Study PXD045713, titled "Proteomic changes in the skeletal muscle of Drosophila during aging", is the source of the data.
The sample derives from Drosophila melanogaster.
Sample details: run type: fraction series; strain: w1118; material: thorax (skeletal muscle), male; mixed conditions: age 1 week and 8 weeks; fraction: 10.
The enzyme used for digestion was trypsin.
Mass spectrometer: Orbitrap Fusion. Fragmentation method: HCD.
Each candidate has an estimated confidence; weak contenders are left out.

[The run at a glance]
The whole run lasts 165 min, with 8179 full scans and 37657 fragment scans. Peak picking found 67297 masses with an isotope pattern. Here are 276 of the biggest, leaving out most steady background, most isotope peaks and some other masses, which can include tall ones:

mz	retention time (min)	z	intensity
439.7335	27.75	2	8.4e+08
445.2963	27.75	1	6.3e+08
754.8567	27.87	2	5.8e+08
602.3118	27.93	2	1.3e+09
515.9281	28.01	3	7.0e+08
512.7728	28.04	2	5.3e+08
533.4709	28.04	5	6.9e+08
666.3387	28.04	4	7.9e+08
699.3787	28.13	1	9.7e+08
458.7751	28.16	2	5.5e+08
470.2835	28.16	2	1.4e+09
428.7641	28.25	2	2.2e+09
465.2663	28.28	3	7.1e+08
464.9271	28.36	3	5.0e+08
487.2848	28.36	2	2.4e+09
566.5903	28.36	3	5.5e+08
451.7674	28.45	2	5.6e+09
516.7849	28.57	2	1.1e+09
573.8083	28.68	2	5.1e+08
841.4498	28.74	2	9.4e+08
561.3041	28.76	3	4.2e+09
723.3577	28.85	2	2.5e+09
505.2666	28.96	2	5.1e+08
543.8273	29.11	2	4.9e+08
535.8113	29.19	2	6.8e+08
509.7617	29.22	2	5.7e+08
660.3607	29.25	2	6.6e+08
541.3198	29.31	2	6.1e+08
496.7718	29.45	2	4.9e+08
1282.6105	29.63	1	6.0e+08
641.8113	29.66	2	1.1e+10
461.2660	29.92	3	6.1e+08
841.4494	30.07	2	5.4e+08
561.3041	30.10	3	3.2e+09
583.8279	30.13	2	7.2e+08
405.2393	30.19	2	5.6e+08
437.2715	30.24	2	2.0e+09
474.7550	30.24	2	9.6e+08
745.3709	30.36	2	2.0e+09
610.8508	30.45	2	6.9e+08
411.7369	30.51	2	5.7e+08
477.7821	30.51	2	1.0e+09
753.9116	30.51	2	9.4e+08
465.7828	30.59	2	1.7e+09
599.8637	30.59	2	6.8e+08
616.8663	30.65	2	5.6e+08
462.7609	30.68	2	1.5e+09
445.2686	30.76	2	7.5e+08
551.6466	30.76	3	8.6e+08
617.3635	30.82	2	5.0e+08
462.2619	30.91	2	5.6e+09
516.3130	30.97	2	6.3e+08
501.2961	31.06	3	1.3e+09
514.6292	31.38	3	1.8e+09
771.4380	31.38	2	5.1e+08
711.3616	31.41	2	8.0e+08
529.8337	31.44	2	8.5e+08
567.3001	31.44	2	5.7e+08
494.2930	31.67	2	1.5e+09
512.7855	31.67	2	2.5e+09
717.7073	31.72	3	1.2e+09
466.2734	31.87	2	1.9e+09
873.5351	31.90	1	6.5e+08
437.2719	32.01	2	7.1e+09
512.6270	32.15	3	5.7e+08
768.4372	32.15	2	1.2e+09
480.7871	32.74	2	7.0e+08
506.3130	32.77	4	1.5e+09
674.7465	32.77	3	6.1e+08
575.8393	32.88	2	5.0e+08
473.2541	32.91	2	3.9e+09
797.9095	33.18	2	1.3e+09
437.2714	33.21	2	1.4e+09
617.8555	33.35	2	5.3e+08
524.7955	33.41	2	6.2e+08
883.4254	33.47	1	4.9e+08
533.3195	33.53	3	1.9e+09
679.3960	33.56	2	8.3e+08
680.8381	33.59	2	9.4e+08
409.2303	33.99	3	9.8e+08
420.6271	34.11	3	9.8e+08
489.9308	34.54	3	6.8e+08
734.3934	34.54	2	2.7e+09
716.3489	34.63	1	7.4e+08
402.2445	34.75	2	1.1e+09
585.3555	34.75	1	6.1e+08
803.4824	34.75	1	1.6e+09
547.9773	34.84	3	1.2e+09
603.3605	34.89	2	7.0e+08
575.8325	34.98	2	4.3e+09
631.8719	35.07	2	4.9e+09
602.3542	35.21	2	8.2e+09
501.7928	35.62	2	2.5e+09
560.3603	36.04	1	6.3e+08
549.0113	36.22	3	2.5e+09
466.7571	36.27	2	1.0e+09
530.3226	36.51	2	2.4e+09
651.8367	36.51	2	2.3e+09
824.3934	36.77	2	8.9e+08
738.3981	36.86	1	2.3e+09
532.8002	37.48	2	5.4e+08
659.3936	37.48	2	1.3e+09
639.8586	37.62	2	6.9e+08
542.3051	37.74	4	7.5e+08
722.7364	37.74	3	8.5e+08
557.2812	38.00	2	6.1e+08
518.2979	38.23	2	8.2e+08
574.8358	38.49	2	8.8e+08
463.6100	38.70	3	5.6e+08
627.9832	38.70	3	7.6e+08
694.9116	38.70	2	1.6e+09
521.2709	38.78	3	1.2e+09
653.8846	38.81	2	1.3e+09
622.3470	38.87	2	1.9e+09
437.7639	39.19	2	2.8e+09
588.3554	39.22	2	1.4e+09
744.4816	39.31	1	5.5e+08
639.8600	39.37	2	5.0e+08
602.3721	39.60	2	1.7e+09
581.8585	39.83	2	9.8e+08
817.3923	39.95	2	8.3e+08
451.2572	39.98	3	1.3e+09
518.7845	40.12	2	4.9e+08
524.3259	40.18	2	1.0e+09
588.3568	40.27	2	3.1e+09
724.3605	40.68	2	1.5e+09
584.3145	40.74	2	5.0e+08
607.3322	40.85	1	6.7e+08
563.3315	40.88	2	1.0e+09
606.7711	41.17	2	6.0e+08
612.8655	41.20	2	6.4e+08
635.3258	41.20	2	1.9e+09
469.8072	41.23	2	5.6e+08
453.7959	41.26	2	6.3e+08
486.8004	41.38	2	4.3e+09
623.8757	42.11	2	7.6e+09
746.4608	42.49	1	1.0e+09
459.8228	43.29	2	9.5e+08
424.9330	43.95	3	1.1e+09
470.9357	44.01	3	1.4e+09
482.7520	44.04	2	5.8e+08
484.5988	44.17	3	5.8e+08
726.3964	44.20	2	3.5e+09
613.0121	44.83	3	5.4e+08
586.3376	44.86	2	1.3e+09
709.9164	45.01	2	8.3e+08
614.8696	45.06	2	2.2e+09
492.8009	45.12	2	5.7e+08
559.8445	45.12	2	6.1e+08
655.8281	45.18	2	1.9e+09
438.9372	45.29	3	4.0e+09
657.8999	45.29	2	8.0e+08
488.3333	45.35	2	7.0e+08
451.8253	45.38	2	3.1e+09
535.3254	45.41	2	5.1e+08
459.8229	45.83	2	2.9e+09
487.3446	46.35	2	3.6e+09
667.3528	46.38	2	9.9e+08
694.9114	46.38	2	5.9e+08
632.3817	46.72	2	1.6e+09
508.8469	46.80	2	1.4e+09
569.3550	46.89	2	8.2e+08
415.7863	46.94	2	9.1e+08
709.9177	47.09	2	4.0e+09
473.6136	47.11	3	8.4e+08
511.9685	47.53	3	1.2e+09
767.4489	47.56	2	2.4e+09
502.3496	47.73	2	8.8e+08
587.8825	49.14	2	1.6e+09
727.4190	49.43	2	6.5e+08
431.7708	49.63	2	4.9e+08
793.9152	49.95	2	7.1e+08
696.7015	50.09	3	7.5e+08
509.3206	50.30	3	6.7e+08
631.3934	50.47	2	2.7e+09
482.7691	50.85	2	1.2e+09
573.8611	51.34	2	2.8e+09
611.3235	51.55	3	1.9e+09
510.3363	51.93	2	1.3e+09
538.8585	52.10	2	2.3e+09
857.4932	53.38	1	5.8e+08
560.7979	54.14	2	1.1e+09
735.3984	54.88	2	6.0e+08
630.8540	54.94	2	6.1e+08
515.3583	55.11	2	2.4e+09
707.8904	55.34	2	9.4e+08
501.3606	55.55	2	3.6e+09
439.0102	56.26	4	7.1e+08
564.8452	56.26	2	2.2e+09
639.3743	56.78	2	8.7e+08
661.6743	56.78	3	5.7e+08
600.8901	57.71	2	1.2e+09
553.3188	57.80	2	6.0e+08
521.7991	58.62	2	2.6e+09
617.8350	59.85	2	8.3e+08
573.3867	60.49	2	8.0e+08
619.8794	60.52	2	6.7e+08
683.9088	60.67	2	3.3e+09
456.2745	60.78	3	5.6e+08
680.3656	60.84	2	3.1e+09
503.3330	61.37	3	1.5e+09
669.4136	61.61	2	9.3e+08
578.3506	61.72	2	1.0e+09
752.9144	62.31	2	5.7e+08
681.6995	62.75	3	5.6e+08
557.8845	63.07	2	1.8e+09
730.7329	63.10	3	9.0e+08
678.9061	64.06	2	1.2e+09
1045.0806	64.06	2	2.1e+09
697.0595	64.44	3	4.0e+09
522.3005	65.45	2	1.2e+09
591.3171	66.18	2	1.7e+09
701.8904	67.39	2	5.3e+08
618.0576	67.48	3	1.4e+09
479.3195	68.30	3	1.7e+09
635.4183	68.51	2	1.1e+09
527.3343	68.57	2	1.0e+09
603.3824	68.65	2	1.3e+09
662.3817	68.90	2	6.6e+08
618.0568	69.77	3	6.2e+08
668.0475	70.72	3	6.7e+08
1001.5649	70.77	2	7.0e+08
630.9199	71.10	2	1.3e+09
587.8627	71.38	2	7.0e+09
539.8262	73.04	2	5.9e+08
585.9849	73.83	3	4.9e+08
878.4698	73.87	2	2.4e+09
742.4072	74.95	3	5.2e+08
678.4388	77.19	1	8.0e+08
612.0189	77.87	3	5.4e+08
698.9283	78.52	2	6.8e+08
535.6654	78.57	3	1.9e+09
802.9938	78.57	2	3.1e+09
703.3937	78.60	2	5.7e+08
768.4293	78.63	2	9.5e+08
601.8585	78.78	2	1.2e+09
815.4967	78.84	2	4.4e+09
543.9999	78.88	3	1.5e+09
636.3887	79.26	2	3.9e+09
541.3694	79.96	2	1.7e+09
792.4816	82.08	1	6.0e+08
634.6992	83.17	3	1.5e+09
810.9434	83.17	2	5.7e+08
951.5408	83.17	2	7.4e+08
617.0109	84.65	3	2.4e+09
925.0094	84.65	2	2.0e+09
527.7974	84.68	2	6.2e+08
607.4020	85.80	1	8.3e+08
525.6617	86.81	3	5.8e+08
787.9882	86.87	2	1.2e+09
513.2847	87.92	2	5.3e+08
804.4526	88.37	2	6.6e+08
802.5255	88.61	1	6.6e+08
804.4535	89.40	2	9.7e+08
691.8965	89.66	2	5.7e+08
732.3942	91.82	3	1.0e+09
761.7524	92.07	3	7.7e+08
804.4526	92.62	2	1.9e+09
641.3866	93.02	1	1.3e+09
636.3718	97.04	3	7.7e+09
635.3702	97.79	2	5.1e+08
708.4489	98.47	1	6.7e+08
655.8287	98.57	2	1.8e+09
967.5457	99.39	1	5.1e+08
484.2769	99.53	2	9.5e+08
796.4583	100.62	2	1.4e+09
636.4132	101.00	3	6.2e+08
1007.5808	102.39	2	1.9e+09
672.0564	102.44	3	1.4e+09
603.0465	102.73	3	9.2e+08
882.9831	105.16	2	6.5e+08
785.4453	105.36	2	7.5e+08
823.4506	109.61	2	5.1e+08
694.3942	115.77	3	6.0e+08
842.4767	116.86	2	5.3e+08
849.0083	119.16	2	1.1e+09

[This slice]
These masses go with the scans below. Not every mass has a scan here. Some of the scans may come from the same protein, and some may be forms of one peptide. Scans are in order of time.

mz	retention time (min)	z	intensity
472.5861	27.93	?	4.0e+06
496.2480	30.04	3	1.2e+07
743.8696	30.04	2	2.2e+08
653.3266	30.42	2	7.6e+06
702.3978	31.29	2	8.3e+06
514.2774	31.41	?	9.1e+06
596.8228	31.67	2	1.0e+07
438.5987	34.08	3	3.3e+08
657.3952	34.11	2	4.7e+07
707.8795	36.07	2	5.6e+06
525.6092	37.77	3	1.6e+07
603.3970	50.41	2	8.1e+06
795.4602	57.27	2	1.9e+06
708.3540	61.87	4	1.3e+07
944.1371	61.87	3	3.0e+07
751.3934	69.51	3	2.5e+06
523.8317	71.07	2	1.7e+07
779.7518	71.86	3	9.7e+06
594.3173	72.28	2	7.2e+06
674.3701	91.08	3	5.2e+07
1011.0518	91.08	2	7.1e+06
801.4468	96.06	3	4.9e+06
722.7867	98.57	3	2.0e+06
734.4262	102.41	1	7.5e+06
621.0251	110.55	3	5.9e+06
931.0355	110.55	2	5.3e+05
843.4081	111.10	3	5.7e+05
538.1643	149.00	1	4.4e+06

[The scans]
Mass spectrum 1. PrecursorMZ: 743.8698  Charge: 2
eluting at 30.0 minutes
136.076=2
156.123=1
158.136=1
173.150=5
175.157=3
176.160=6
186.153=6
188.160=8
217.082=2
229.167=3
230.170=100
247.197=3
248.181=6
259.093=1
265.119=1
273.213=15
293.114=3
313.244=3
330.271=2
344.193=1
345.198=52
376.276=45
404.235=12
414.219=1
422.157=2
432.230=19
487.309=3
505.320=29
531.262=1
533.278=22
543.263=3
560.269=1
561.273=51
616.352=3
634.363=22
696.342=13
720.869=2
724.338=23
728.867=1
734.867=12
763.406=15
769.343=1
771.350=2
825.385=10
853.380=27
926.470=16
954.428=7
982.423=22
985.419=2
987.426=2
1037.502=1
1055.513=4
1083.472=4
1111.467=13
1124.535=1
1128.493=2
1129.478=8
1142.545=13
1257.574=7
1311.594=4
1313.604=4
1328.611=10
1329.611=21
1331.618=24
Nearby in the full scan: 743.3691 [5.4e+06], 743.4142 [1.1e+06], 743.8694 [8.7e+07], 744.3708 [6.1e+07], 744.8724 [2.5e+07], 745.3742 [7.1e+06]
Rank 1: (tmt)-DSEYEEEK(tmt)
Assignment confidence: high, 99%
From: Uncharacterized protein, isoform G (CG6239, M9NE59)
Marked peaks:
* 136.076 = Imm-Y
* 217.082 = int(SE)
* 230.170 = whole tag
* 259.093 = int(EE)
* 265.119 = int(EY-CO)
* 293.114 = int(EY)
* 345.198 = b1
* 376.276 = y1
* 404.235 = a2
* 414.219 = b2-H2O
* 422.157 = int(EYE)
* 432.230 = b2
* 487.309 = y2-H2O
* 505.320 = y2
* 533.278 = a3
* 543.263 = b3-H2O
* 561.273 = b3
* 616.352 = y3-H2O
* 634.363 = y3
* 696.342 = a4
* 724.338 = b4
* 734.867 = precursor-H2O++
* 763.406 = y4
* 825.385 = a5
* 853.380 = b5
* 926.470 = y5
* 954.428 = a6
* 982.423 = b6
* 1037.502 = y6-H2O
* 1055.513 = y6
* 1083.472 = a7
* 1111.467 = b7
* 1124.535 = y7-H2O
* 1142.545 = y7

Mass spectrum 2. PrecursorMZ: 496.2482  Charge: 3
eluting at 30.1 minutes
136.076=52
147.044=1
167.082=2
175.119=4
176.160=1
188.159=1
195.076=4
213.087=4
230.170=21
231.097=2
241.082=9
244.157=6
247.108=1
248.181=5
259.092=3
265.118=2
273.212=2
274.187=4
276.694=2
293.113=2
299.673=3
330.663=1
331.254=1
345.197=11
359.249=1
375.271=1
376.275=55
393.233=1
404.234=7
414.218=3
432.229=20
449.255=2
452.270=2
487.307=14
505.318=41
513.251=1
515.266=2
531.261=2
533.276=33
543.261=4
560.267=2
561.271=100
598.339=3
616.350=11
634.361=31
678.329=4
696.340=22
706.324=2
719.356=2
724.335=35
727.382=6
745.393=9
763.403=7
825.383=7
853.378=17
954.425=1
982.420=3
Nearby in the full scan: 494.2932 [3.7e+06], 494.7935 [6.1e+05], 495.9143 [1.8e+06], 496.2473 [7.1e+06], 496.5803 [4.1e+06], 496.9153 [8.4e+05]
Same neutral mass as scan 1, in a different charge state and at about the same time. Recurring here: that scan's b3, b4, b5, b6, y1, y2, y3 and y4.
Rank 1: (tmt)-DSEYEEEK(tmt)
Assignment confidence: high, 99%
From: Uncharacterized protein, isoform G (CG6239, M9NE59)
Marked peaks:
* 136.076 = Imm-Y
* 230.170 = whole tag
* 231.097 = int(EE-CO)
* 241.082 = int(EE-H2O)
* 244.157 = y2-H2O++
* 259.092 = int(EE)
* 265.118 = int(EY-CO)
* 293.113 = int(EY)
* 345.197 = b1
* 359.249 = y1-NH3
* 376.275 = y1
* 404.234 = a2
* 414.218 = b2-H2O
* 432.229 = b2
* 487.307 = y2-H2O
* 505.318 = y2
* 533.276 = a3
* 543.261 = b3-H2O
* 561.271 = b3
* 616.350 = y3-H2O
* 634.361 = y3
* 696.340 = a4
* 706.324 = b4-H2O
* 724.335 = b4
* 745.393 = y4-H2O
* 763.403 = y4
* 825.383 = a5
* 853.378 = b5
* 954.425 = a6
* 982.420 = b6

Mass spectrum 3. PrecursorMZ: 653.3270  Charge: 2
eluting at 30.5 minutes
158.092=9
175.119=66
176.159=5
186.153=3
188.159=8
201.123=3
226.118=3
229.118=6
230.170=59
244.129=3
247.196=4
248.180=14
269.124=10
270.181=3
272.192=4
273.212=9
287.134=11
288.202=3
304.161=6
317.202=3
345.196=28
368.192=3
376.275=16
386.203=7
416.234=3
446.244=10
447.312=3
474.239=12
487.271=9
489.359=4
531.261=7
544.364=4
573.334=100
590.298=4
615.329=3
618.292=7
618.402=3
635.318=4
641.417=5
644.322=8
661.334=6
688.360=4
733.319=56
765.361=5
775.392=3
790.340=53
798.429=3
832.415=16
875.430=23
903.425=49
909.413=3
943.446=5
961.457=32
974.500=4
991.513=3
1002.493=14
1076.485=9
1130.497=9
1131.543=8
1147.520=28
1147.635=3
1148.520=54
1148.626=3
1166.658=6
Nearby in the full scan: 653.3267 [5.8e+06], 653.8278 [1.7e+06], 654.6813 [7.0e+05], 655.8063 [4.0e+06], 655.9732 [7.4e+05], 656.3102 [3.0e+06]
Rank 1: (tmt)-DENDLSVER
Assignment confidence: fairly high, 90%
From: SH3 domain-containing protein Dlish (Dlish, A1ZAY1)
Marked peaks:
* 158.092 = y1-NH3
* 175.119 = y1
* 230.170 = whole tag
* 287.134 = y2-NH3
* 304.161 = y2
* 317.202 = a1
* 345.196 = b1
* 386.203 = y3-NH3
* 446.244 = a2
* 474.239 = b2
* 644.322 = precursor-H2O++
* 832.415 = y7
* 875.430 = a6
* 903.425 = b6
* 943.446 = y8-H2O
* 961.457 = y8
* 974.500 = a7
* 1002.493 = b7
* 1131.543 = b8

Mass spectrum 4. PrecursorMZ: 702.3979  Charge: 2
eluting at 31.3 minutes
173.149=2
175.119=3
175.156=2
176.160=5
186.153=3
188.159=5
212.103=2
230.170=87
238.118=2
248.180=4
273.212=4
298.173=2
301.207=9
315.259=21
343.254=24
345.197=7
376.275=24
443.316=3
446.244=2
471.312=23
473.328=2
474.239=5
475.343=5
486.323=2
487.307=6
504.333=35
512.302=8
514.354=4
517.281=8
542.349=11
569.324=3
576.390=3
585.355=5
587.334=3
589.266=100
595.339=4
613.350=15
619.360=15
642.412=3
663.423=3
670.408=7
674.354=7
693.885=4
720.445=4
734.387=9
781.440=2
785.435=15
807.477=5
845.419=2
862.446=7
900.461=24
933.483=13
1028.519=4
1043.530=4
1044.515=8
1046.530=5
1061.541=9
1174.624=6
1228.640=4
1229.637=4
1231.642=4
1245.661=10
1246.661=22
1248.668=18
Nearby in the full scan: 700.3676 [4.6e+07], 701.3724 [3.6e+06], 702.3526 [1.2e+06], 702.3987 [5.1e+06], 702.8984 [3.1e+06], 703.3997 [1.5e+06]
Rank 1: (tmt)-IQAQDDQK(tmt)
Assignment confidence: high, 99%
From: LD05321p (Stard7, Q9VJZ2)
Marked peaks:
* 230.170 = whole tag
* 315.259 = a1
* 343.254 = b1
* 376.275 = y1
* 443.316 = a2
* 471.312 = b2
* 486.323 = y2-H2O
* 487.307 = y2-NH3
* 504.333 = y2
* 514.354 = a3
* 542.349 = b3
* 619.360 = y3
* 642.412 = a4
* 670.408 = b4
* 693.885 = precursor-NH3++
* 734.387 = y4
* 785.435 = b5
* 845.419 = y5-NH3
* 862.446 = y5
* 900.461 = b6
* 933.483 = y6
* 1028.519 = b7
* 1043.530 = y7-H2O
* 1044.515 = y7-NH3
* 1061.541 = y7

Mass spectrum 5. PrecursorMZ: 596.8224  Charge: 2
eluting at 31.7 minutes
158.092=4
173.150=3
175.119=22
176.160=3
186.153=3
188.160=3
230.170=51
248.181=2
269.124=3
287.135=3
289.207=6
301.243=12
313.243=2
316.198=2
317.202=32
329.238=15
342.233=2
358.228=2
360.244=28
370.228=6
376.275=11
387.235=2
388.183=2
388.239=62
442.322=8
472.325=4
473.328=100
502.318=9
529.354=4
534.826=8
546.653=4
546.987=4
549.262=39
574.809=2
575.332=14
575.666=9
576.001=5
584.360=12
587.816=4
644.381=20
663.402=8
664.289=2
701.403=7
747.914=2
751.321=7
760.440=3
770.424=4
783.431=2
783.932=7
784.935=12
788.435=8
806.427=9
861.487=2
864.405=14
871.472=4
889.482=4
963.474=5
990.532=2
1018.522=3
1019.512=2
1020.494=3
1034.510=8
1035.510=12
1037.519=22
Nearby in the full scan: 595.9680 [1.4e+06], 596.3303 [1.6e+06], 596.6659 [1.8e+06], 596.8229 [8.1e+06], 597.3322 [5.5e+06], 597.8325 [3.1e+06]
Rank 1: (tmt)-VLSDGSTER
Assignment confidence: high, 99%
From: DUF753 domain-containing protein (Dmel\CG13492, Q8MLU9)
Marked peaks:
* 158.092 = y1-NH3
* 175.119 = y1
* 230.170 = whole tag
* 287.135 = y2-NH3
* 301.243 = a1
* 329.238 = b1
* 388.183 = y3-NH3
* 442.322 = b2
* 529.354 = b3
* 549.262 = y5
* 587.816 = precursor-H2O++
* 644.381 = b4
* 664.289 = y6
* 701.403 = b5
* 751.321 = y7
* 760.440 = a6
* 770.424 = b6-H2O
* 788.435 = b6
* 861.487 = a7
* 864.405 = y8
* 871.472 = b7-H2O
* 889.482 = b7
* 990.532 = a8
* 1018.522 = b8

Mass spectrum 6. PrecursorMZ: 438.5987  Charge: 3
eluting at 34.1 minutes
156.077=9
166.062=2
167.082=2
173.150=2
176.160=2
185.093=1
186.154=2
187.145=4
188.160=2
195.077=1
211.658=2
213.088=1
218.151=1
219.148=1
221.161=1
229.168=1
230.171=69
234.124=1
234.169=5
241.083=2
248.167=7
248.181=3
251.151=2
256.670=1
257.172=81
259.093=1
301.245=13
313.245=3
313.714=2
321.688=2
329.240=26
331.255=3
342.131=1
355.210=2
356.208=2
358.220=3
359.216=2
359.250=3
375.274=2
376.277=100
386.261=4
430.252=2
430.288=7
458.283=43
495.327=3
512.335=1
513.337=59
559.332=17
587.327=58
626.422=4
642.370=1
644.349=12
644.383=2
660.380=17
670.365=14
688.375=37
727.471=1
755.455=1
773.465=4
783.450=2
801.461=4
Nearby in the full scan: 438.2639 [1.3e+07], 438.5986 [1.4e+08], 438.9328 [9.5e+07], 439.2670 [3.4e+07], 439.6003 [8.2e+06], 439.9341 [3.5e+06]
Rank 1: (tmt)-VEETIHK(tmt)
Assignment confidence: high, 99%
From: Uncharacterized protein, isoform G (CG6239, M9NE59)
Marked peaks:
* 230.171 = whole tag
* 241.083 = int(EE-H2O)
* 251.151 = int(IH)
* 257.172 = y2++
* 259.093 = int(EE)
* 301.245 = a1
* 313.714 = y3++
* 329.240 = b1
* 359.250 = y1-NH3
* 376.277 = y1
* 430.288 = a2
* 458.283 = b2
* 495.327 = y2-H2O
* 513.337 = y2
* 559.332 = a3
* 587.327 = b3
* 626.422 = y3
* 660.380 = a4
* 670.365 = b4-H2O
* 688.375 = b4
* 727.471 = y4
* 773.465 = a5
* 783.450 = b5-H2O
* 801.461 = b5

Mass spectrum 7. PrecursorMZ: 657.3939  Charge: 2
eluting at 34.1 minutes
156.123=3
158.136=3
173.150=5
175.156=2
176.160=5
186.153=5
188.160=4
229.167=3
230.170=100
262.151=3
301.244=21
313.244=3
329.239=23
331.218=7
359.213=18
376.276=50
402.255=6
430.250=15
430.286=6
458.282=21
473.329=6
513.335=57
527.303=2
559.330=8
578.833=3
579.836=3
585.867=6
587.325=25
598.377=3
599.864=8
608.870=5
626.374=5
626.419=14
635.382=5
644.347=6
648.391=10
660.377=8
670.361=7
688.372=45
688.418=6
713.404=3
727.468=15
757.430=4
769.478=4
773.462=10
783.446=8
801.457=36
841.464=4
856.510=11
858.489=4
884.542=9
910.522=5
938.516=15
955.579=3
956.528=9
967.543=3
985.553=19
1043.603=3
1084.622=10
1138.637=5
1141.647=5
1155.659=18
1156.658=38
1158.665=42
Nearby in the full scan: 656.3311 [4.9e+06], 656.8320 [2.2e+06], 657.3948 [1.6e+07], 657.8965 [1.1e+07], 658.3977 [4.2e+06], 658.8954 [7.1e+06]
The same neutral mass as scan 6, in a different charge state and at about the same time. Recurring here: that scan's b2, b3, b4, b5, y1, y2, y3 and y4.
Rank 1: (tmt)-VEETIHK(tmt)
Assignment confidence: high, 99%
From: Uncharacterized protein, isoform G (CG6239, M9NE59)
Marked peaks:
* 230.170 = whole tag
* 301.244 = a1
* 329.239 = b1
* 376.276 = y1
* 430.286 = a2
* 458.282 = b2
* 513.335 = y2
* 559.330 = a3
* 587.325 = b3
* 626.419 = y3
* 648.391 = precursor-H2O++
* 660.377 = a4
* 670.361 = b4-H2O
* 688.372 = b4
* 727.468 = y4
* 773.462 = a5
* 783.446 = b5-H2O
* 801.457 = b5
* 856.510 = y5
* 910.522 = a6
* 938.516 = b6
* 967.543 = y6-H2O
* 985.553 = y6

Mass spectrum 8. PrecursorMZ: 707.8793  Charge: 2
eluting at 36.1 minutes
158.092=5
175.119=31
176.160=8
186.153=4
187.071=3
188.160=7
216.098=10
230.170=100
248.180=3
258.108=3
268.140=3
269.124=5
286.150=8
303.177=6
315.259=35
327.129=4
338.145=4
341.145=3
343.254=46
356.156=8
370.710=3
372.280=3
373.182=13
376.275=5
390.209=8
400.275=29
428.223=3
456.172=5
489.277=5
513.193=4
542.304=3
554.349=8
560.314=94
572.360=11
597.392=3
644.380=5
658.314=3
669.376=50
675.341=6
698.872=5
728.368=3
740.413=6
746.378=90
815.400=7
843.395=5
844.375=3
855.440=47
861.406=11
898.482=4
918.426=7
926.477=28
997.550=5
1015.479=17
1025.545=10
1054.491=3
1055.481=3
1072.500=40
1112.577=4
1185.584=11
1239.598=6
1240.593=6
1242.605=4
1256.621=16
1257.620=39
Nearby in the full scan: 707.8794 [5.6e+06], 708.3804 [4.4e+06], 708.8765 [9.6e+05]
Rank 1: (tmt)-LGPGDADAVSQR
Assignment confidence: high, 99%
From: FI01422p (Spn43Ab, A1Z6V5)
Marked peaks:
* 158.092 = y1-NH3
* 175.119 = y1
* 187.071 = int(DA)
* 216.098 = int(SQ)
* 230.170 = whole tag
* 258.108 = int(ADA)
* 286.150 = y2-NH3
* 303.177 = y2
* 315.259 = a1
* 327.129 = int(GPGD)
* 341.145 = int(PGDA)
* 343.254 = b1
* 372.280 = a2
* 373.182 = y3-NH3
* 390.209 = y3
* 400.275 = b2
* 456.172 = int(PGDAD)
* 489.277 = y4
* 542.304 = y5-H2O
* 554.349 = b4
* 560.314 = y5
* 658.314 = y6-NH3
* 669.376 = b5
* 675.341 = y6
* 698.872 = precursor-H2O++
* 728.368 = y7-H2O
* 740.413 = b6
* 746.378 = y7
* 843.395 = y8-H2O
* 844.375 = y8-NH3
* 855.440 = b7
* 861.406 = y8
* 898.482 = a8
* 918.426 = y9
* 926.477 = b8
* 997.550 = a9
* 1015.479 = y10
* 1025.545 = b9
* 1054.491 = y11-H2O
* 1055.481 = y11-NH3
* 1072.500 = y11
* 1112.577 = b10

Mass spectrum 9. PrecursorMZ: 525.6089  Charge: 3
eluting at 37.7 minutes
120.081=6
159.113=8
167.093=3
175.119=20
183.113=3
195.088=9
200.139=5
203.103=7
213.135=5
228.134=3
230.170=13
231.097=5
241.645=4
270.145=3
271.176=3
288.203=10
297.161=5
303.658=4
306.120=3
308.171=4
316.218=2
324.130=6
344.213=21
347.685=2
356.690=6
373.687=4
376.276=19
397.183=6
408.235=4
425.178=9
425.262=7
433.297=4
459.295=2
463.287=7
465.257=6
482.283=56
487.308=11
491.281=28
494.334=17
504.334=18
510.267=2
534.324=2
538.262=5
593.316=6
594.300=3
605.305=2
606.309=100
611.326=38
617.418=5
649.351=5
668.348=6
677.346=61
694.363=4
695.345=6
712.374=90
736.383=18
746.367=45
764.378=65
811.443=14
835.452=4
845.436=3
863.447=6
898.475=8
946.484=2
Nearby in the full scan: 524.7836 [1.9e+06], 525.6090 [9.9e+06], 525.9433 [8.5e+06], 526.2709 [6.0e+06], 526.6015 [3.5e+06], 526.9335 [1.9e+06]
Rank 1: (tmt)-NFDASVTEGHIR
Assignment confidence: high, 99%
From: Cathepsin B, isoform A (CtsB, Q9VY87)
Marked peaks:
* 120.081 = Imm-F
* 167.093 = int(GH-CO)
* 175.119 = y1
* 195.088 = int(GH)
* 203.103 = int(TE-CO)
* 213.135 = y3++
* 230.170 = whole tag
* 231.097 = int(TE)
* 241.645 = y4++
* 271.176 = y2-NH3
* 288.203 = y2
* 297.161 = y5-H2O++
* 306.120 = int(EGH-H2O)
* 308.171 = int(GHI)
* 316.218 = a1
* 324.130 = int(EGH)
* 344.213 = b1
* 347.685 = y6-H2O++
* 356.690 = y6++
* 408.235 = y3-NH3
* 425.178 = int(TEGH)
* 425.262 = y3
* 463.287 = a2
* 465.257 = y4-NH3
* 482.283 = y4
* 491.281 = b2
* 593.316 = y5-H2O
* 594.300 = y5-NH3
* 606.309 = b3
* 611.326 = y5
* 649.351 = a4
* 677.346 = b4
* 694.363 = y6-H2O
* 695.345 = y6-NH3
* 712.374 = y6
* 736.383 = a5
* 746.367 = b5-H2O
* 764.378 = b5
* 811.443 = y7
* 835.452 = a6
* 845.436 = b6-H2O
* 863.447 = b6
* 898.475 = y8
* 946.484 = b7-H2O

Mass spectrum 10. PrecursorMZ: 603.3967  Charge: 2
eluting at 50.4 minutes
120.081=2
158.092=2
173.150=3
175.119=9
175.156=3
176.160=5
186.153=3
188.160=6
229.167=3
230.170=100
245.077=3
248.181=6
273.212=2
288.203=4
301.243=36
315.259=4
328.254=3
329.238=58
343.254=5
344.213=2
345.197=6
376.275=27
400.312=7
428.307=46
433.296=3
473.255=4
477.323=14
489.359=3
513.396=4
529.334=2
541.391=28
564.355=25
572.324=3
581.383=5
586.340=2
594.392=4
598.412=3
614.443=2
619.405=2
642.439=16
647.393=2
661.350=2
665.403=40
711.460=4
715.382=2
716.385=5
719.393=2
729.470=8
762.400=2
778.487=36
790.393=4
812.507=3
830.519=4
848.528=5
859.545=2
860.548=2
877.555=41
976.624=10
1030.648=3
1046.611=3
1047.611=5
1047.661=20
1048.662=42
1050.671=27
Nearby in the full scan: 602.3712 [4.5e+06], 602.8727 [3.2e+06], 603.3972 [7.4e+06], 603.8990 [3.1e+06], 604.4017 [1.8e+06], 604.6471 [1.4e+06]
Rank 1: (tmt)-VVLTSTK(tmt)
Assignment confidence: high, 99%
From: Uncharacterized protein CG43427 (CG43427, Q0KIC3)
Marked peaks:
* 230.170 = whole tag
* 301.243 = a1
* 329.238 = b1
* 376.275 = y1
* 400.312 = a2
* 428.307 = b2
* 477.323 = y2
* 513.396 = a3
* 541.391 = b3
* 564.355 = y3
* 594.392 = precursor-H2O++
* 614.443 = a4
* 642.439 = b4
* 647.393 = y4-H2O
* 665.403 = y4
* 711.460 = b5-H2O
* 729.470 = b5
* 778.487 = y5
* 812.507 = b6-H2O
* 830.519 = b6
* 859.545 = y6-H2O
* 860.548 = y6-H2O M+1
* 877.555 = y6

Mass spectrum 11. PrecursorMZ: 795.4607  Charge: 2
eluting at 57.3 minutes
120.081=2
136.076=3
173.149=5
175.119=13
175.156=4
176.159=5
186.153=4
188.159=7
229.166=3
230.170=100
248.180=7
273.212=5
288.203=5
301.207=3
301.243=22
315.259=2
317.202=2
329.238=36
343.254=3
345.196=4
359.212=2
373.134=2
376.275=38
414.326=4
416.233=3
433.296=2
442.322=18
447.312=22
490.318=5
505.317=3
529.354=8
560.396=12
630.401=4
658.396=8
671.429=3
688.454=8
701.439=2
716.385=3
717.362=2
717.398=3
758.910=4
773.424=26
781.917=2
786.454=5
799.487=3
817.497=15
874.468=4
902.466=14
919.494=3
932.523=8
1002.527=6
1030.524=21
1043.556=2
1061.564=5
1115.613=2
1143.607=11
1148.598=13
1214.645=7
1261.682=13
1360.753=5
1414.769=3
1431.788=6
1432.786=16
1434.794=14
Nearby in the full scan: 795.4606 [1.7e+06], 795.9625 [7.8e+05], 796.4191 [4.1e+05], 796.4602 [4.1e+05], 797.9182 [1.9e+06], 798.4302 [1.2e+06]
Rank 1: (tmt)-VLSEDEQLAK(tmt)
Assignment confidence: high, 99%
From: Uncharacterized protein, isoform G (CG6239, M9NE59)
Marked peaks:
* 230.170 = whole tag
* 301.243 = a1
* 329.238 = b1
* 373.134 = int(DEQ)
* 376.275 = y1
* 414.326 = a2
* 442.322 = b2
* 447.312 = y2
* 529.354 = b3
* 560.396 = y3
* 630.401 = a4
* 658.396 = b4
* 671.429 = y4-NH3
* 688.454 = y4
* 773.424 = b5
* 786.454 = precursor-H2O++
* 799.487 = y5-H2O
* 817.497 = y5
* 874.468 = a6
* 902.466 = b6
* 932.523 = y6
* 1002.527 = a7
* 1030.524 = b7
* 1043.556 = y7-H2O
* 1061.564 = y7
* 1115.613 = a8
* 1143.607 = b8
* 1148.598 = y8
* 1214.645 = b9
* 1261.682 = y9

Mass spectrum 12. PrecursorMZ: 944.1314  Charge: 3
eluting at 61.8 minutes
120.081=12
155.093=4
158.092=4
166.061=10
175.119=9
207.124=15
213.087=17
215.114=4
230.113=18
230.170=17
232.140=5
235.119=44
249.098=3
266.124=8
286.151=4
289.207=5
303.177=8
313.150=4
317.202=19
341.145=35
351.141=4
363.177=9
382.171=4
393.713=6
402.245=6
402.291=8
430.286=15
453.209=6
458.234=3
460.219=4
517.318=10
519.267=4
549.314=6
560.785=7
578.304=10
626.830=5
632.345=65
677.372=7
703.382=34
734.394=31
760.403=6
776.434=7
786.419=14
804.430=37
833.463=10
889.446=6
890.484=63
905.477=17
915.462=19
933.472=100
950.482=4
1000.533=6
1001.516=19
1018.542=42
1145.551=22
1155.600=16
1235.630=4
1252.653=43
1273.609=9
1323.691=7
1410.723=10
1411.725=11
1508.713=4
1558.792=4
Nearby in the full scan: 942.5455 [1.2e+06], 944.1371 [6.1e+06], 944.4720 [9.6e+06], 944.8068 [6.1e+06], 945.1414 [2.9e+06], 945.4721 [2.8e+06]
Rank 1: (tmt)-SISDATEPDQFSAPHQGVGGAFVAGR
Assignment confidence: fairly high, 90%
From: Uncharacterized protein, isoform G (CG6239, M9NE59)
Marked peaks:
* 120.081 = Imm-F
* 158.092 = y1-NH3
* 175.119 = y1
* 207.124 = int(PH-CO)
* 213.087 = int(PD)
* 215.114 = y2-NH3
* 230.170 = whole tag
* 232.140 = y2
* 235.119 = int(PH)
* 266.124 = int(HQ)
* 286.151 = y3-NH3
* 289.207 = a1
* 303.177 = y3
* 317.202 = b1
* 341.145 = int(PDQ)
* 363.177 = int(PHQ)
* 402.245 = y4
* 402.291 = a2
* 430.286 = b2
* 517.318 = b3
* 519.267 = int(PHQGV)
* 549.314 = y5
* 578.304 = y12++
* 626.830 = y13++
* 632.345 = b4
* 677.372 = y7
* 703.382 = b5
* 734.394 = y8
* 776.434 = a6
* 786.419 = b6-H2O
* 804.430 = b6
* 833.463 = y9
* 890.484 = y10
* 905.477 = a7
* 915.462 = b7-H2O
* 933.472 = b7
* 1001.516 = y11-NH3
* 1018.542 = y11
* 1145.551 = b9
* 1155.600 = y12
* 1235.630 = y13-NH3
* 1252.653 = y13
* 1273.609 = b10
* 1323.691 = y14
* 1410.723 = y15
* 1411.725 = y15 M+1

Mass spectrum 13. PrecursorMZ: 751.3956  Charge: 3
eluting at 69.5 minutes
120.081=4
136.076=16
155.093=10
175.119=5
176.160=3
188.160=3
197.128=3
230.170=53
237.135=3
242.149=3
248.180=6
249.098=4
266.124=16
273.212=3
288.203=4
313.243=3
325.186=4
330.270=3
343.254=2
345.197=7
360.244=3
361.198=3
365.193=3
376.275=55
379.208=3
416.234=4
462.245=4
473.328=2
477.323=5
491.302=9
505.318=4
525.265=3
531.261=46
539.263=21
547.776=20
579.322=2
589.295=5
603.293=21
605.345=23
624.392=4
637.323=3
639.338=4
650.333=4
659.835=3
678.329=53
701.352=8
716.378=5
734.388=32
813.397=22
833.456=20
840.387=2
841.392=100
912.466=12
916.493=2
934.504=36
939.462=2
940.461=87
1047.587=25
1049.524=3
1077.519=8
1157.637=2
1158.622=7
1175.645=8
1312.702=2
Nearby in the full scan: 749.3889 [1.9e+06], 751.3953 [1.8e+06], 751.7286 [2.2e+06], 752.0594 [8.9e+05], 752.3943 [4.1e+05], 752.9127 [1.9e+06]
Rank 1: (tmt)-DADFYVHQLTVENDK(tmt)
Assignment confidence: fairly high, 90%
From: Moesin/ezrin/radixin homolog 2 (Mer, Q24564)
Marked peaks:
* 120.081 = Imm-F
* 136.076 = Imm-Y
* 230.170 = whole tag
* 237.135 = int(VH)
* 242.149 = int(QL)
* 266.124 = int(HQ)
* 345.197 = b1
* 365.193 = int(VHQ)
* 376.275 = y1
* 379.208 = int(HQL)
* 416.234 = b2
* 491.302 = y2
* 531.261 = b3
* 539.263 = b7++
* 579.322 = y8-H2O++
* 603.293 = b8++
* 605.345 = y3
* 650.333 = a4
* 659.835 = b9++
* 678.329 = b4
* 701.352 = b10-H2O++
* 716.378 = y4-H2O
* 734.388 = y4
* 813.397 = a5
* 833.456 = y5
* 841.392 = b5
* 912.466 = a6
* 916.493 = y6-H2O
* 934.504 = y6
* 940.461 = b6
* 1047.587 = y7
* 1049.524 = a7
* 1077.519 = b7
* 1157.637 = y8-H2O
* 1158.622 = y8-NH3
* 1175.645 = y8
* 1312.702 = y9

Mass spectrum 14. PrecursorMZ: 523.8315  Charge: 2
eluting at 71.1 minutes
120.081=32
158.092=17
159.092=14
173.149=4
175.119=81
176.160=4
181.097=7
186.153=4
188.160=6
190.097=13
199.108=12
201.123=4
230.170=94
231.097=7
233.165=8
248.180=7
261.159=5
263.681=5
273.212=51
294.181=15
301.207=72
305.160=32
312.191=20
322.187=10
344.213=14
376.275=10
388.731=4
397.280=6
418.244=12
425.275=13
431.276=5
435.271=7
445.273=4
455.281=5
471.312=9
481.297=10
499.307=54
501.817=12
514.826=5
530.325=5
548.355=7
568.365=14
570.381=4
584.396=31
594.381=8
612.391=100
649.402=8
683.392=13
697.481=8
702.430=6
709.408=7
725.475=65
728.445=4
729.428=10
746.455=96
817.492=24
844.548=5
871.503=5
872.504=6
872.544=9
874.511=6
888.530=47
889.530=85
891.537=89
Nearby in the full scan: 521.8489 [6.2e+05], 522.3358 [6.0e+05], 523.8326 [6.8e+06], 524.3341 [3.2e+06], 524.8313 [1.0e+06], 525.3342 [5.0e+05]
Rank 1: (tmt)-APTILFR
Assignment confidence: high, 99%
From: RE03726p (CG10186-RA, B7FNP2)
Marked peaks:
* 120.081 = Imm-F
* 158.092 = y1-NH3
* 175.119 = y1
* 181.097 = int(PT-H2O)
* 199.108 = int(PT)
* 230.170 = whole tag
* 233.165 = int(LF-CO)
* 261.159 = int(LF)
* 273.212 = a1
* 294.181 = int(PTI-H2O)
* 301.207 = b1
* 305.160 = y2-NH3
* 312.191 = int(PTI)
* 322.187 = y2
* 418.244 = y3-NH3
* 425.275 = int(PTIL)
* 435.271 = y3
* 471.312 = a3
* 481.297 = b3-H2O
* 499.307 = b3
* 514.826 = precursor-H2O++
* 548.355 = y4
* 584.396 = a4
* 594.381 = b4-H2O
* 612.391 = b4
* 649.402 = y5
* 697.481 = a5
* 725.475 = b5
* 728.445 = y6-H2O
* 729.428 = y6-NH3
* 746.455 = y6
* 844.548 = a6
* 872.544 = b6

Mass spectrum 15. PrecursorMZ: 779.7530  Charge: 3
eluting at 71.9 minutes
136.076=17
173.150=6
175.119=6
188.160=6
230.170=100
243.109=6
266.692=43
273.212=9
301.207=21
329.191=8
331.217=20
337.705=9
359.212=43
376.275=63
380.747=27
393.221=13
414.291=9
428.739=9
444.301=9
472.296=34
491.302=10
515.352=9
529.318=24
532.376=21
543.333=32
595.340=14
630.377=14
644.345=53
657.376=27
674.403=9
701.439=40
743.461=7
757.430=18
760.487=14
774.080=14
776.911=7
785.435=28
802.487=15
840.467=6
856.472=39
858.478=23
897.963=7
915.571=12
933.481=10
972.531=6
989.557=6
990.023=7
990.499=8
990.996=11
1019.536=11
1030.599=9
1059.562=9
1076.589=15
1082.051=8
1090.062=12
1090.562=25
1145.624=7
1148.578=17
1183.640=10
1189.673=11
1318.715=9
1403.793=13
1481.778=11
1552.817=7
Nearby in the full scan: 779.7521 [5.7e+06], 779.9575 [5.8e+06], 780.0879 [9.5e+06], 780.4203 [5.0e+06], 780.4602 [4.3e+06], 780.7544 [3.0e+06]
Rank 1: (tmt)-ELANQAYELSNDIDRK(tmt)
Assignment confidence: high, 99%
From: Calcium binding EF-hand protein (NUCB1, O16124)
Marked peaks:
* 136.076 = Imm-Y
* 230.170 = whole tag
* 243.109 = int(NQ)
* 266.692 = y2++
* 331.217 = a1
* 359.212 = b1
* 376.275 = y1
* 380.747 = y4++
* 444.301 = a2
* 472.296 = b2
* 515.352 = y2-NH3
* 532.376 = y2
* 543.333 = b3
* 595.340 = y8++
* 630.377 = y3-NH3
* 657.376 = b4
* 743.461 = y4-NH3
* 760.487 = y4
* 774.080 = precursor-NH3+++
* 776.911 = y11++
* 785.435 = b5
* 856.472 = b6
* 897.963 = y13++
* 933.481 = y14++
* 972.531 = y6-NH3
* 989.557 = y6
* 990.023 = y15++
* 1019.536 = b7
* 1059.562 = y7-NH3
* 1076.589 = y7
* 1148.578 = b8
* 1189.673 = y8
* 1318.715 = y9
* 1481.778 = y10
* 1552.817 = y11

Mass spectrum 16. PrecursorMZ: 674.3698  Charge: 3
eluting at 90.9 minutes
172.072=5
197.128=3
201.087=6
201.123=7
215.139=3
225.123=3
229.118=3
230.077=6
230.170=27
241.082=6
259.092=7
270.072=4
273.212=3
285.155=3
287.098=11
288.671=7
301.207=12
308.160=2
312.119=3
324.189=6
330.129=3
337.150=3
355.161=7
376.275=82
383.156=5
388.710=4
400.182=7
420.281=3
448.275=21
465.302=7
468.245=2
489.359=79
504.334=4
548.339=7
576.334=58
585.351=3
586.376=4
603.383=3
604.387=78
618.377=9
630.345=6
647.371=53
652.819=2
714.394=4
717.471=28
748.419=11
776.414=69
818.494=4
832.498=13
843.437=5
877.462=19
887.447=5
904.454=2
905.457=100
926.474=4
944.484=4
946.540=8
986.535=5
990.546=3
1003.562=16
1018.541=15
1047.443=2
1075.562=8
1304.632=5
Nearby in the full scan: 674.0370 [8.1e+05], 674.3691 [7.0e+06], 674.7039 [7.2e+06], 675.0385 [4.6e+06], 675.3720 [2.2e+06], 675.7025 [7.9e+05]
Rank 1: (tmt)-AFQAEELGNDLDIK(tmt)
Assignment confidence: high, 99%
From: Protein seele (sel, Q7JXF7)
Marked peaks:
* 172.072 = int(GN)
* 201.087 = int(AE)
* 201.123 = int(DL-CO)
* 229.118 = int(DL)
* 230.077 = int(ND)
* 230.170 = whole tag
* 241.082 = int(EE-H2O)
* 259.092 = int(EE)
* 273.212 = a1
* 285.155 = int(LGN)
* 287.098 = int(GND)
* 301.207 = b1
* 312.119 = int(AEE-H2O)
* 330.129 = int(AEE)
* 376.275 = y1
* 400.182 = int(LGND)
* 420.281 = a2
* 448.275 = b2
* 489.359 = y2
* 548.339 = a3
* 576.334 = b3
* 586.376 = y3-H2O
* 604.387 = y3
* 630.345 = b4-NH3
* 647.371 = b4
* 717.471 = y4
* 748.419 = a5
* 776.414 = b5
* 832.498 = y5
* 877.462 = a6
* 887.447 = b6-H2O
* 905.457 = b6
* 946.540 = y6
* 986.535 = y7-NH3
* 990.546 = a7
* 1003.562 = y7
* 1018.541 = b7
* 1075.562 = b8
* 1304.632 = b10

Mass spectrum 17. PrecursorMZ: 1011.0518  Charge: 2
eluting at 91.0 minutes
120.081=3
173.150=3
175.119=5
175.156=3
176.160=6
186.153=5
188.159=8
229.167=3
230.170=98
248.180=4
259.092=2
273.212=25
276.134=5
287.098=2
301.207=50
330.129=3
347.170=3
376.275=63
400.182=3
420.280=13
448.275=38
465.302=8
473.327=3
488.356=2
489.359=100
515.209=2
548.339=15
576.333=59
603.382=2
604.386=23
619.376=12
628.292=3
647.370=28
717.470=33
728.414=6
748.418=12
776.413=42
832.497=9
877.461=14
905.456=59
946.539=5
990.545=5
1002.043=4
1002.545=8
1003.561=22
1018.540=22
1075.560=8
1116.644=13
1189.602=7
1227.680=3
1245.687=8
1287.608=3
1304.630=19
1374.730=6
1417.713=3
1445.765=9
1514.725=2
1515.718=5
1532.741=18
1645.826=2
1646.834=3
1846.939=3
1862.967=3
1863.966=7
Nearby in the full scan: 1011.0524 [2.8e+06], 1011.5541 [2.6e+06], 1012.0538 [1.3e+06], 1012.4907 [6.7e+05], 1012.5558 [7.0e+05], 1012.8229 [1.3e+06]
The same neutral mass as scan 16, in a different charge state and at about the same time. Recurring here: scan 16's b10, y1, y2, y3, y4, y5, y6 and y7.
Rank 1: (tmt)-AFQAEELGNDLDIK(tmt)
Assignment confidence: high, 99%
From: Protein seele (sel, Q7JXF7)
Marked peaks:
* 120.081 = Imm-F
* 230.170 = whole tag
* 259.092 = int(EE)
* 273.212 = a1
* 276.134 = int(FQ)
* 287.098 = int(GND)
* 301.207 = b1
* 330.129 = int(AEE)
* 347.170 = int(FQA)
* 376.275 = y1
* 400.182 = int(LGND)
* 420.280 = a2
* 448.275 = b2
* 489.359 = y2
* 548.339 = a3
* 576.333 = b3
* 604.386 = y3
* 619.376 = a4
* 647.370 = b4
* 717.470 = y4
* 748.418 = a5
* 776.413 = b5
* 832.497 = y5
* 877.461 = a6
* 905.456 = b6
* 946.539 = y6
* 990.545 = a7
* 1002.043 = precursor-H2O++
* 1002.545 = precursor-NH3++
* 1003.561 = y7
* 1018.540 = b7
* 1075.560 = b8
* 1116.644 = y8
* 1189.602 = b9
* 1227.680 = y9-H2O
* 1245.687 = y9
* 1287.608 = b10-NH3
* 1304.630 = b10
* 1374.730 = y10
* 1417.713 = b11
* 1445.765 = y11
* 1514.725 = b12-H2O
* 1515.718 = b12-NH3
* 1532.741 = b12
* 1645.826 = b13
* 1646.834 = b13 M+1

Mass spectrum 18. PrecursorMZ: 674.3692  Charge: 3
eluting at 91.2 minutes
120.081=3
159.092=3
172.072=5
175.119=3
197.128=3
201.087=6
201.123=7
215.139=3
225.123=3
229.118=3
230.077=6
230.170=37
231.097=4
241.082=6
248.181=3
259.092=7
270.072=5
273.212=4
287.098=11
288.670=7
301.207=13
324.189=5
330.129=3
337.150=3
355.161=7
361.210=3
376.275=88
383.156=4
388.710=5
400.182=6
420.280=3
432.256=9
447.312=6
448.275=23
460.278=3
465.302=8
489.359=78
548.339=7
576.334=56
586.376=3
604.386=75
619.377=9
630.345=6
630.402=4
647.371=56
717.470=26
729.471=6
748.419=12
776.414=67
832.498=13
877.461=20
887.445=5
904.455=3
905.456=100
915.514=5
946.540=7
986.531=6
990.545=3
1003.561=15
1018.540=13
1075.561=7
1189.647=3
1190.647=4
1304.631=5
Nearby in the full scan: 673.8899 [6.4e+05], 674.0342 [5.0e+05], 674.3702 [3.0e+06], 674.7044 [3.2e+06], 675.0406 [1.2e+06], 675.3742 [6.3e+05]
Same precursor as scan 16 and at about the same time. Shared peaks include that scan's b10, y1, y2, y3, y4, y5, y6 and y7.
Rank 1: (tmt)-AFQAEELGNDLDIK(tmt)
Assignment confidence: high, 99%
From: Protein seele (sel, Q7JXF7)
Marked peaks:
* 120.081 = Imm-F
* 172.072 = int(GN)
* 201.087 = int(AE)
* 201.123 = int(DL-CO)
* 229.118 = int(DL)
* 230.077 = int(ND)
* 230.170 = whole tag
* 231.097 = int(EE-CO)
* 241.082 = int(EE-H2O)
* 259.092 = int(EE)
* 273.212 = a1
* 287.098 = int(GND)
* 301.207 = b1
* 330.129 = int(AEE)
* 376.275 = y1
* 400.182 = int(LGND)
* 420.280 = a2
* 448.275 = b2
* 489.359 = y2
* 548.339 = a3
* 576.334 = b3
* 586.376 = y3-H2O
* 604.386 = y3
* 619.377 = a4
* 630.345 = b4-NH3
* 647.371 = b4
* 717.470 = y4
* 748.419 = a5
* 776.414 = b5
* 832.498 = y5
* 877.461 = a6
* 887.445 = b6-H2O
* 905.456 = b6
* 946.540 = y6
* 986.531 = y7-NH3
* 990.545 = a7
* 1003.561 = y7
* 1018.540 = b7
* 1075.561 = b8
* 1304.631 = b10

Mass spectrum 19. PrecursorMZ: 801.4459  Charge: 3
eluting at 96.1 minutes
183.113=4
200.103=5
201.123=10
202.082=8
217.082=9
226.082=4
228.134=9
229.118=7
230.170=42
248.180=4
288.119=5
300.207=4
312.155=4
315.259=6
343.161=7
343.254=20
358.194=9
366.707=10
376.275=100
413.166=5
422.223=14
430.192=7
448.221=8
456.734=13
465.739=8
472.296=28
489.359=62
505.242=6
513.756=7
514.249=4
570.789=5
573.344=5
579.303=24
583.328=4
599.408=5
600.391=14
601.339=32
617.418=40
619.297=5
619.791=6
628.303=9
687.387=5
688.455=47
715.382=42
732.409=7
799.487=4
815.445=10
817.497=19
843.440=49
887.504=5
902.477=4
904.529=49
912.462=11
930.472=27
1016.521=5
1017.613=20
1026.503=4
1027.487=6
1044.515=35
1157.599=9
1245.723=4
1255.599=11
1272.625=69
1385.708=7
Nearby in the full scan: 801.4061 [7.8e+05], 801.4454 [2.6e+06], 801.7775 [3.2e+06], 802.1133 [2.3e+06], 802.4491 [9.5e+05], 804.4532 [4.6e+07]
Rank 1: (tmt)-IEENQSNLDILSEAQIK(tmt)
Assignment confidence: high, 99%
From: Moesin/ezrin/radixin homolog 2 (Mer, Q24564)
Marked peaks:
* 183.113 = int(LS-H2O)
* 200.103 = int(AQ)
* 201.123 = int(LS)
* 202.082 = int(SN)
* 217.082 = int(SE)
* 228.134 = int(NL)
* 229.118 = int(LD)
* 230.170 = whole tag
* 288.119 = int(SEA)
* 315.259 = a1
* 343.161 = int(NLD)
* 343.254 = b1
* 376.275 = y1
* 430.192 = int(SNLD)
* 472.296 = b2
* 489.359 = y2
* 573.344 = a3
* 583.328 = b3-H2O
* 599.408 = y3-H2O
* 600.391 = y3-NH3
* 601.339 = b3
* 617.418 = y3
* 687.387 = a4
* 688.455 = y4
* 715.382 = b4
* 799.487 = y5-H2O
* 815.445 = a5
* 817.497 = y5
* 843.440 = b5
* 887.504 = y6-NH3
* 902.477 = a6
* 904.529 = y6
* 912.462 = b6-H2O
* 930.472 = b6
* 1016.521 = a7
* 1017.613 = y7
* 1026.503 = b7-H2O
* 1027.487 = b7-NH3
* 1044.515 = b7
* 1157.599 = b8
* 1245.723 = y9
* 1255.599 = b9-NH3
* 1272.625 = b9
* 1385.708 = b10

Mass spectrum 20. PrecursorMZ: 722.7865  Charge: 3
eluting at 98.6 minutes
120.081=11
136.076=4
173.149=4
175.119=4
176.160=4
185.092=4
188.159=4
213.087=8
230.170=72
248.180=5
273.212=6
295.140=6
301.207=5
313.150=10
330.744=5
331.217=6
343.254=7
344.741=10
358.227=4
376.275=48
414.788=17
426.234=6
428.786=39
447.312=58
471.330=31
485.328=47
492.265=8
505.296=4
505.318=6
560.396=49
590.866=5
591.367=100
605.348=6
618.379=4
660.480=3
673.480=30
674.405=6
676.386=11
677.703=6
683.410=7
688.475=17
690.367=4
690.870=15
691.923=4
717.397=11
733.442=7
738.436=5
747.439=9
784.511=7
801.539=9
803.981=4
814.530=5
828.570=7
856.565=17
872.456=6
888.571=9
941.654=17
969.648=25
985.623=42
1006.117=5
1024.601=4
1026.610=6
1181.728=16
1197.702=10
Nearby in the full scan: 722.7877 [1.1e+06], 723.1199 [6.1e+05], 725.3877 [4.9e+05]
Rank 1: (tmt)-TK(tmt)PALPDPSQLLAK(tmt)
Assignment confidence: high, 99%
From: RH33060p (BcDNA:RH33060, Q9W152)
Marked peaks:
* 185.092 = int(PS)
* 213.087 = int(PD)
* 230.170 = whole tag
* 295.140 = int(PSQ-H2O)
* 313.150 = int(PSQ)
* 331.217 = b1
* 344.741 = b2++
* 376.275 = y1
* 426.234 = int(PSQL)
* 428.786 = b4++
* 447.312 = y2
* 485.328 = b5++
* 560.396 = y3
* 591.367 = b7++
* 660.480 = a2
* 673.480 = y4
* 674.405 = b9-H2O++
* 683.410 = b9++
* 688.475 = b2
* 738.436 = b10-H2O++
* 747.439 = b10++
* 784.511 = y5-NH3
* 801.539 = y5
* 803.981 = b11++
* 828.570 = a4
* 856.565 = b4
* 888.571 = y6
* 941.654 = a5
* 969.648 = b5
* 985.623 = y7
* 1181.728 = b7
* 1197.702 = y9

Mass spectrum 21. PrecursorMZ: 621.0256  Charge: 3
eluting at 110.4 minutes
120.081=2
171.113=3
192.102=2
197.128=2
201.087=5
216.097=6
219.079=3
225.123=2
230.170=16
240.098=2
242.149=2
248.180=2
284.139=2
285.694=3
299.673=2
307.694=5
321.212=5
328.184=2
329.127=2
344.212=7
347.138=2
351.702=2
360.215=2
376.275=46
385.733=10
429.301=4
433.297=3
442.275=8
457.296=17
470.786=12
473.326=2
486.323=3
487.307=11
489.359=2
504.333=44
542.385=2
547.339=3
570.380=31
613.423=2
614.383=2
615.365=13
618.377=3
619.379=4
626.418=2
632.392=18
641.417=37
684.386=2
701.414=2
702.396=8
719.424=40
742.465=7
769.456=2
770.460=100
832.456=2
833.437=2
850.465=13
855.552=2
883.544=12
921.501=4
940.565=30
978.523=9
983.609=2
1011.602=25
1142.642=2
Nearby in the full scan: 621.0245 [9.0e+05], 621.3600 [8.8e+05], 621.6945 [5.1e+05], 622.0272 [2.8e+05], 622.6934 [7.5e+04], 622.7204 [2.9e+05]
Rank 1: (tmt)-NLLAEIGAMSQQK(tmt)
Assignment confidence: high, 99%
From: FI01422p (Spn43Ab, A1Z6V5)
Marked peaks:
* 171.113 = int(IG)
* 201.087 = int(AE)
* 216.097 = int(SQ)
* 219.079 = int(MS)
* 230.170 = whole tag
* 242.149 = int(IGA)
* 329.127 = int(MSQ-H2O)
* 344.212 = b1
* 347.138 = int(MSQ)
* 351.702 = y4-NH3++
* 360.215 = y4++
* 376.275 = y1
* 429.301 = a2
* 457.296 = b2
* 486.323 = y2-H2O
* 487.307 = y2-NH3
* 504.333 = y2
* 542.385 = a3
* 570.380 = b3
* 613.423 = a4
* 614.383 = y3-H2O
* 615.365 = y3-NH3
* 632.392 = y3
* 641.417 = b4
* 701.414 = y4-H2O
* 702.396 = y4-NH3
* 719.424 = y4
* 742.465 = a5
* 770.460 = b5
* 832.456 = y5-H2O
* 833.437 = y5-NH3
* 850.465 = y5
* 855.552 = a6
* 883.544 = b6
* 921.501 = y6
* 940.565 = b7
* 978.523 = y7
* 983.609 = a8
* 1011.602 = b8
* 1142.642 = b9

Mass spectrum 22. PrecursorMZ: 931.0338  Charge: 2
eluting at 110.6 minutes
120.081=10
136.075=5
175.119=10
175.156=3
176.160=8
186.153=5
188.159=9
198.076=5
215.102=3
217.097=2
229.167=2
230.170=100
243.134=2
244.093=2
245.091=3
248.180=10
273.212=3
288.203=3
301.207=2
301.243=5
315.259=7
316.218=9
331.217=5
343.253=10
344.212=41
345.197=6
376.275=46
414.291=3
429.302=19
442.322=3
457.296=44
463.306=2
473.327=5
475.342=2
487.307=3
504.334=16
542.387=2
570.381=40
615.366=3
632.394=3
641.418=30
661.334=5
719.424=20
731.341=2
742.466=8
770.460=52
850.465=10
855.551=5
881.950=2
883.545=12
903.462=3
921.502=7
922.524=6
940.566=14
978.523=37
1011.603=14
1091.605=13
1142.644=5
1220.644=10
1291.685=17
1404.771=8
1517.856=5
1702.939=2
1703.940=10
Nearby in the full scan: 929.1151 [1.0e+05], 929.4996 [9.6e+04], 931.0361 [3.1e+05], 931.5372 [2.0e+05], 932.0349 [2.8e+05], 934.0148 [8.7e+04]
The same neutral mass as scan 21, at another charge and at about the same time. The peaks in common include scan 21's b9, y1, y2, y3, y4, y5, y6 and y7.
Rank 1: (tmt)-NLLAEIGAMSQQK(tmt)
Assignment confidence: high, 99%
From: FI01422p (Spn43Ab, A1Z6V5)
Marked peaks:
* 230.170 = whole tag
* 243.134 = int(EI)
* 316.218 = a1
* 344.212 = b1
* 376.275 = y1
* 429.302 = a2
* 457.296 = b2
* 487.307 = y2-NH3
* 504.334 = y2
* 542.387 = a3
* 570.381 = b3
* 615.366 = y3-NH3
* 632.394 = y3
* 641.418 = b4
* 719.424 = y4
* 742.466 = a5
* 770.460 = b5
* 850.465 = y5
* 855.551 = a6
* 883.545 = b6
* 921.502 = y6
* 922.524 = precursor-NH3++
* 940.566 = b7
* 978.523 = y7
* 1011.603 = b8
* 1091.605 = y8
* 1142.644 = b9
* 1220.644 = y9
* 1291.685 = y10
* 1404.771 = y11
* 1517.856 = y12

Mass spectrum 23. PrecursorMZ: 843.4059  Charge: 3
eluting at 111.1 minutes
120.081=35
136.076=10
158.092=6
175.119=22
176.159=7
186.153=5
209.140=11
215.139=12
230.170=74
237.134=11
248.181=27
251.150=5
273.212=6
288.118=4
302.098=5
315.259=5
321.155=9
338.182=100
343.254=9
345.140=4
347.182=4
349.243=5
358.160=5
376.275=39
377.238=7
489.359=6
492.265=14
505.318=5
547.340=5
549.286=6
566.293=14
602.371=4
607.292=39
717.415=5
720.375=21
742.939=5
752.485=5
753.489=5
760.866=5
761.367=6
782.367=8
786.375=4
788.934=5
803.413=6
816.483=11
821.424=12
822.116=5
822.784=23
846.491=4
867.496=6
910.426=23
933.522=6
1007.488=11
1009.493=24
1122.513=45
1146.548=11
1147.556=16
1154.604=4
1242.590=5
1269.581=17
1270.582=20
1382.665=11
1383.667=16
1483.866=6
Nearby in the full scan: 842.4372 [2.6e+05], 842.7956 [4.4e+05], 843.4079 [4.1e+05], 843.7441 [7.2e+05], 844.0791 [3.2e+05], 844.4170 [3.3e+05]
Rank 1: (tmt)-FDDITADDFLHVQTDLDYR
Assignment confidence: high, 99%
From: LD05321p (Stard7, Q9VJZ2)
Marked peaks:
* 120.081 = Imm-F
* 136.076 = Imm-Y
* 158.092 = y1-NH3
* 175.119 = y1
* 209.140 = int(HV-CO)
* 215.139 = int(IT)
* 230.170 = whole tag
* 237.134 = int(HV)
* 251.150 = int(LH)
* 288.118 = int(TAD)
* 302.098 = int(ADD)
* 321.155 = y2-NH3
* 338.182 = y2
* 345.140 = int(QTD)
* 349.243 = a1
* 377.238 = b1
* 492.265 = b2
* 566.293 = y4
* 607.292 = b3
* 720.375 = b4
* 761.367 = y12++
* 782.367 = y6
* 803.413 = b5-H2O
* 821.424 = b5
* 910.426 = y7
* 1007.488 = b7
* 1009.493 = y8
* 1122.513 = b8
* 1146.548 = y9
* 1147.556 = y9 M+1
* 1269.581 = b9
* 1270.582 = b9 M+1
* 1382.665 = b10
* 1383.667 = b10 M+1

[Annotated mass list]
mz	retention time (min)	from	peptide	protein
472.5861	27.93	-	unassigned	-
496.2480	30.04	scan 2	(tmt)-DSEYEEEK(tmt)	Uncharacterized protein, isoform G (M9NE59)
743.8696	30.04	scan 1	(tmt)-DSEYEEEK(tmt)	Uncharacterized protein, isoform G (M9NE59)
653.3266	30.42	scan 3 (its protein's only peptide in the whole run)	(tmt)-DENDLSVER	Dlish (rests on one peptide)
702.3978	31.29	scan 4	(tmt)-IQAQDDQK(tmt)	Stard7
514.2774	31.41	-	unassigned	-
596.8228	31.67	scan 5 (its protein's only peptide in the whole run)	(tmt)-VLSDGSTER	DUF753 domain-containing protein (Q8MLU9) (rests on one peptide)
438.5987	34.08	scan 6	(tmt)-VEETIHK(tmt)	Uncharacterized protein, isoform G (M9NE59)
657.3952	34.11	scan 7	(tmt)-VEETIHK(tmt)	Uncharacterized protein, isoform G (M9NE59)
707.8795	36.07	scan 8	(tmt)-LGPGDADAVSQR	Spn43Ab
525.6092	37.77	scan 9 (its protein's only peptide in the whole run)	(tmt)-NFDASVTEGHIR	CtsB (rests on one peptide)
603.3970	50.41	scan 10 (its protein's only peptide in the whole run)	(tmt)-VVLTSTK(tmt)	CG43427 (rests on one peptide)
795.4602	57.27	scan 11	(tmt)-VLSEDEQLAK(tmt)	Uncharacterized protein, isoform G (M9NE59)
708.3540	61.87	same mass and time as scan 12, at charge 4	(tmt)-SISDATEPDQFSAPHQGVGGAFVAGR	Uncharacterized protein, isoform G (M9NE59)
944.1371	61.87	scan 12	(tmt)-SISDATEPDQFSAPHQGVGGAFVAGR	Uncharacterized protein, isoform G (M9NE59)
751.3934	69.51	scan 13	(tmt)-DADFYVHQLTVENDK(tmt)	Mer
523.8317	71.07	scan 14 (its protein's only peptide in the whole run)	(tmt)-APTILFR	RE03726p (B7FNP2) (rests on one peptide)
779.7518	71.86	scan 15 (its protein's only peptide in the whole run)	(tmt)-ELANQAYELSNDIDRK(tmt)	NUCB1 (rests on one peptide)
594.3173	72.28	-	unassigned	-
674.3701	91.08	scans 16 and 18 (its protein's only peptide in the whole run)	(tmt)-AFQAEELGNDLDIK(tmt)	sel (rests on one peptide)
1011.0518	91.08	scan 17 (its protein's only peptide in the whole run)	(tmt)-AFQAEELGNDLDIK(tmt)	sel (rests on one peptide)
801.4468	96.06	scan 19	(tmt)-IEENQSNLDILSEAQIK(tmt)	Mer
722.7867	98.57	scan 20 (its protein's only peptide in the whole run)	(tmt)-TK(tmt)PALPDPSQLLAK(tmt)	RH33060p (Q9W152) (rests on one peptide)
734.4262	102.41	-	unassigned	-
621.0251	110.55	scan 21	(tmt)-NLLAEIGAMSQQK(tmt)	Spn43Ab
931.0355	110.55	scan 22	(tmt)-NLLAEIGAMSQQK(tmt)	Spn43Ab
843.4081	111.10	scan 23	(tmt)-FDDITADDFLHVQTDLDYR	Stard7
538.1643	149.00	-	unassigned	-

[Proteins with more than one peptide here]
- Scans 1, 2, 6, 7, 11 and 12: 4 peptides of Uncharacterized protein, isoform G (CG6239, M9NE59). These scans cover residues 123-148, 1772-1781, 1933-1940 and 2060-2066 of its 2455 residues.
- Scans 4 and 23: 2 peptides of LD05321p (Stard7, Q9VJZ2). These scans cover residues 184-191 and 221-239 of its 425 residues.
- Scans 8, 21 and 22: 2 peptides of FI01422p (Spn43Ab, A1Z6V5). These scans cover residues 81-92 and 271-283 of its 393 residues.
- Scans 13 and 19: 2 peptides of Moesin/ezrin/radixin homolog 2 (Mer, Q24564). These scans cover residues 426-440 and 592-608 of its 635 residues.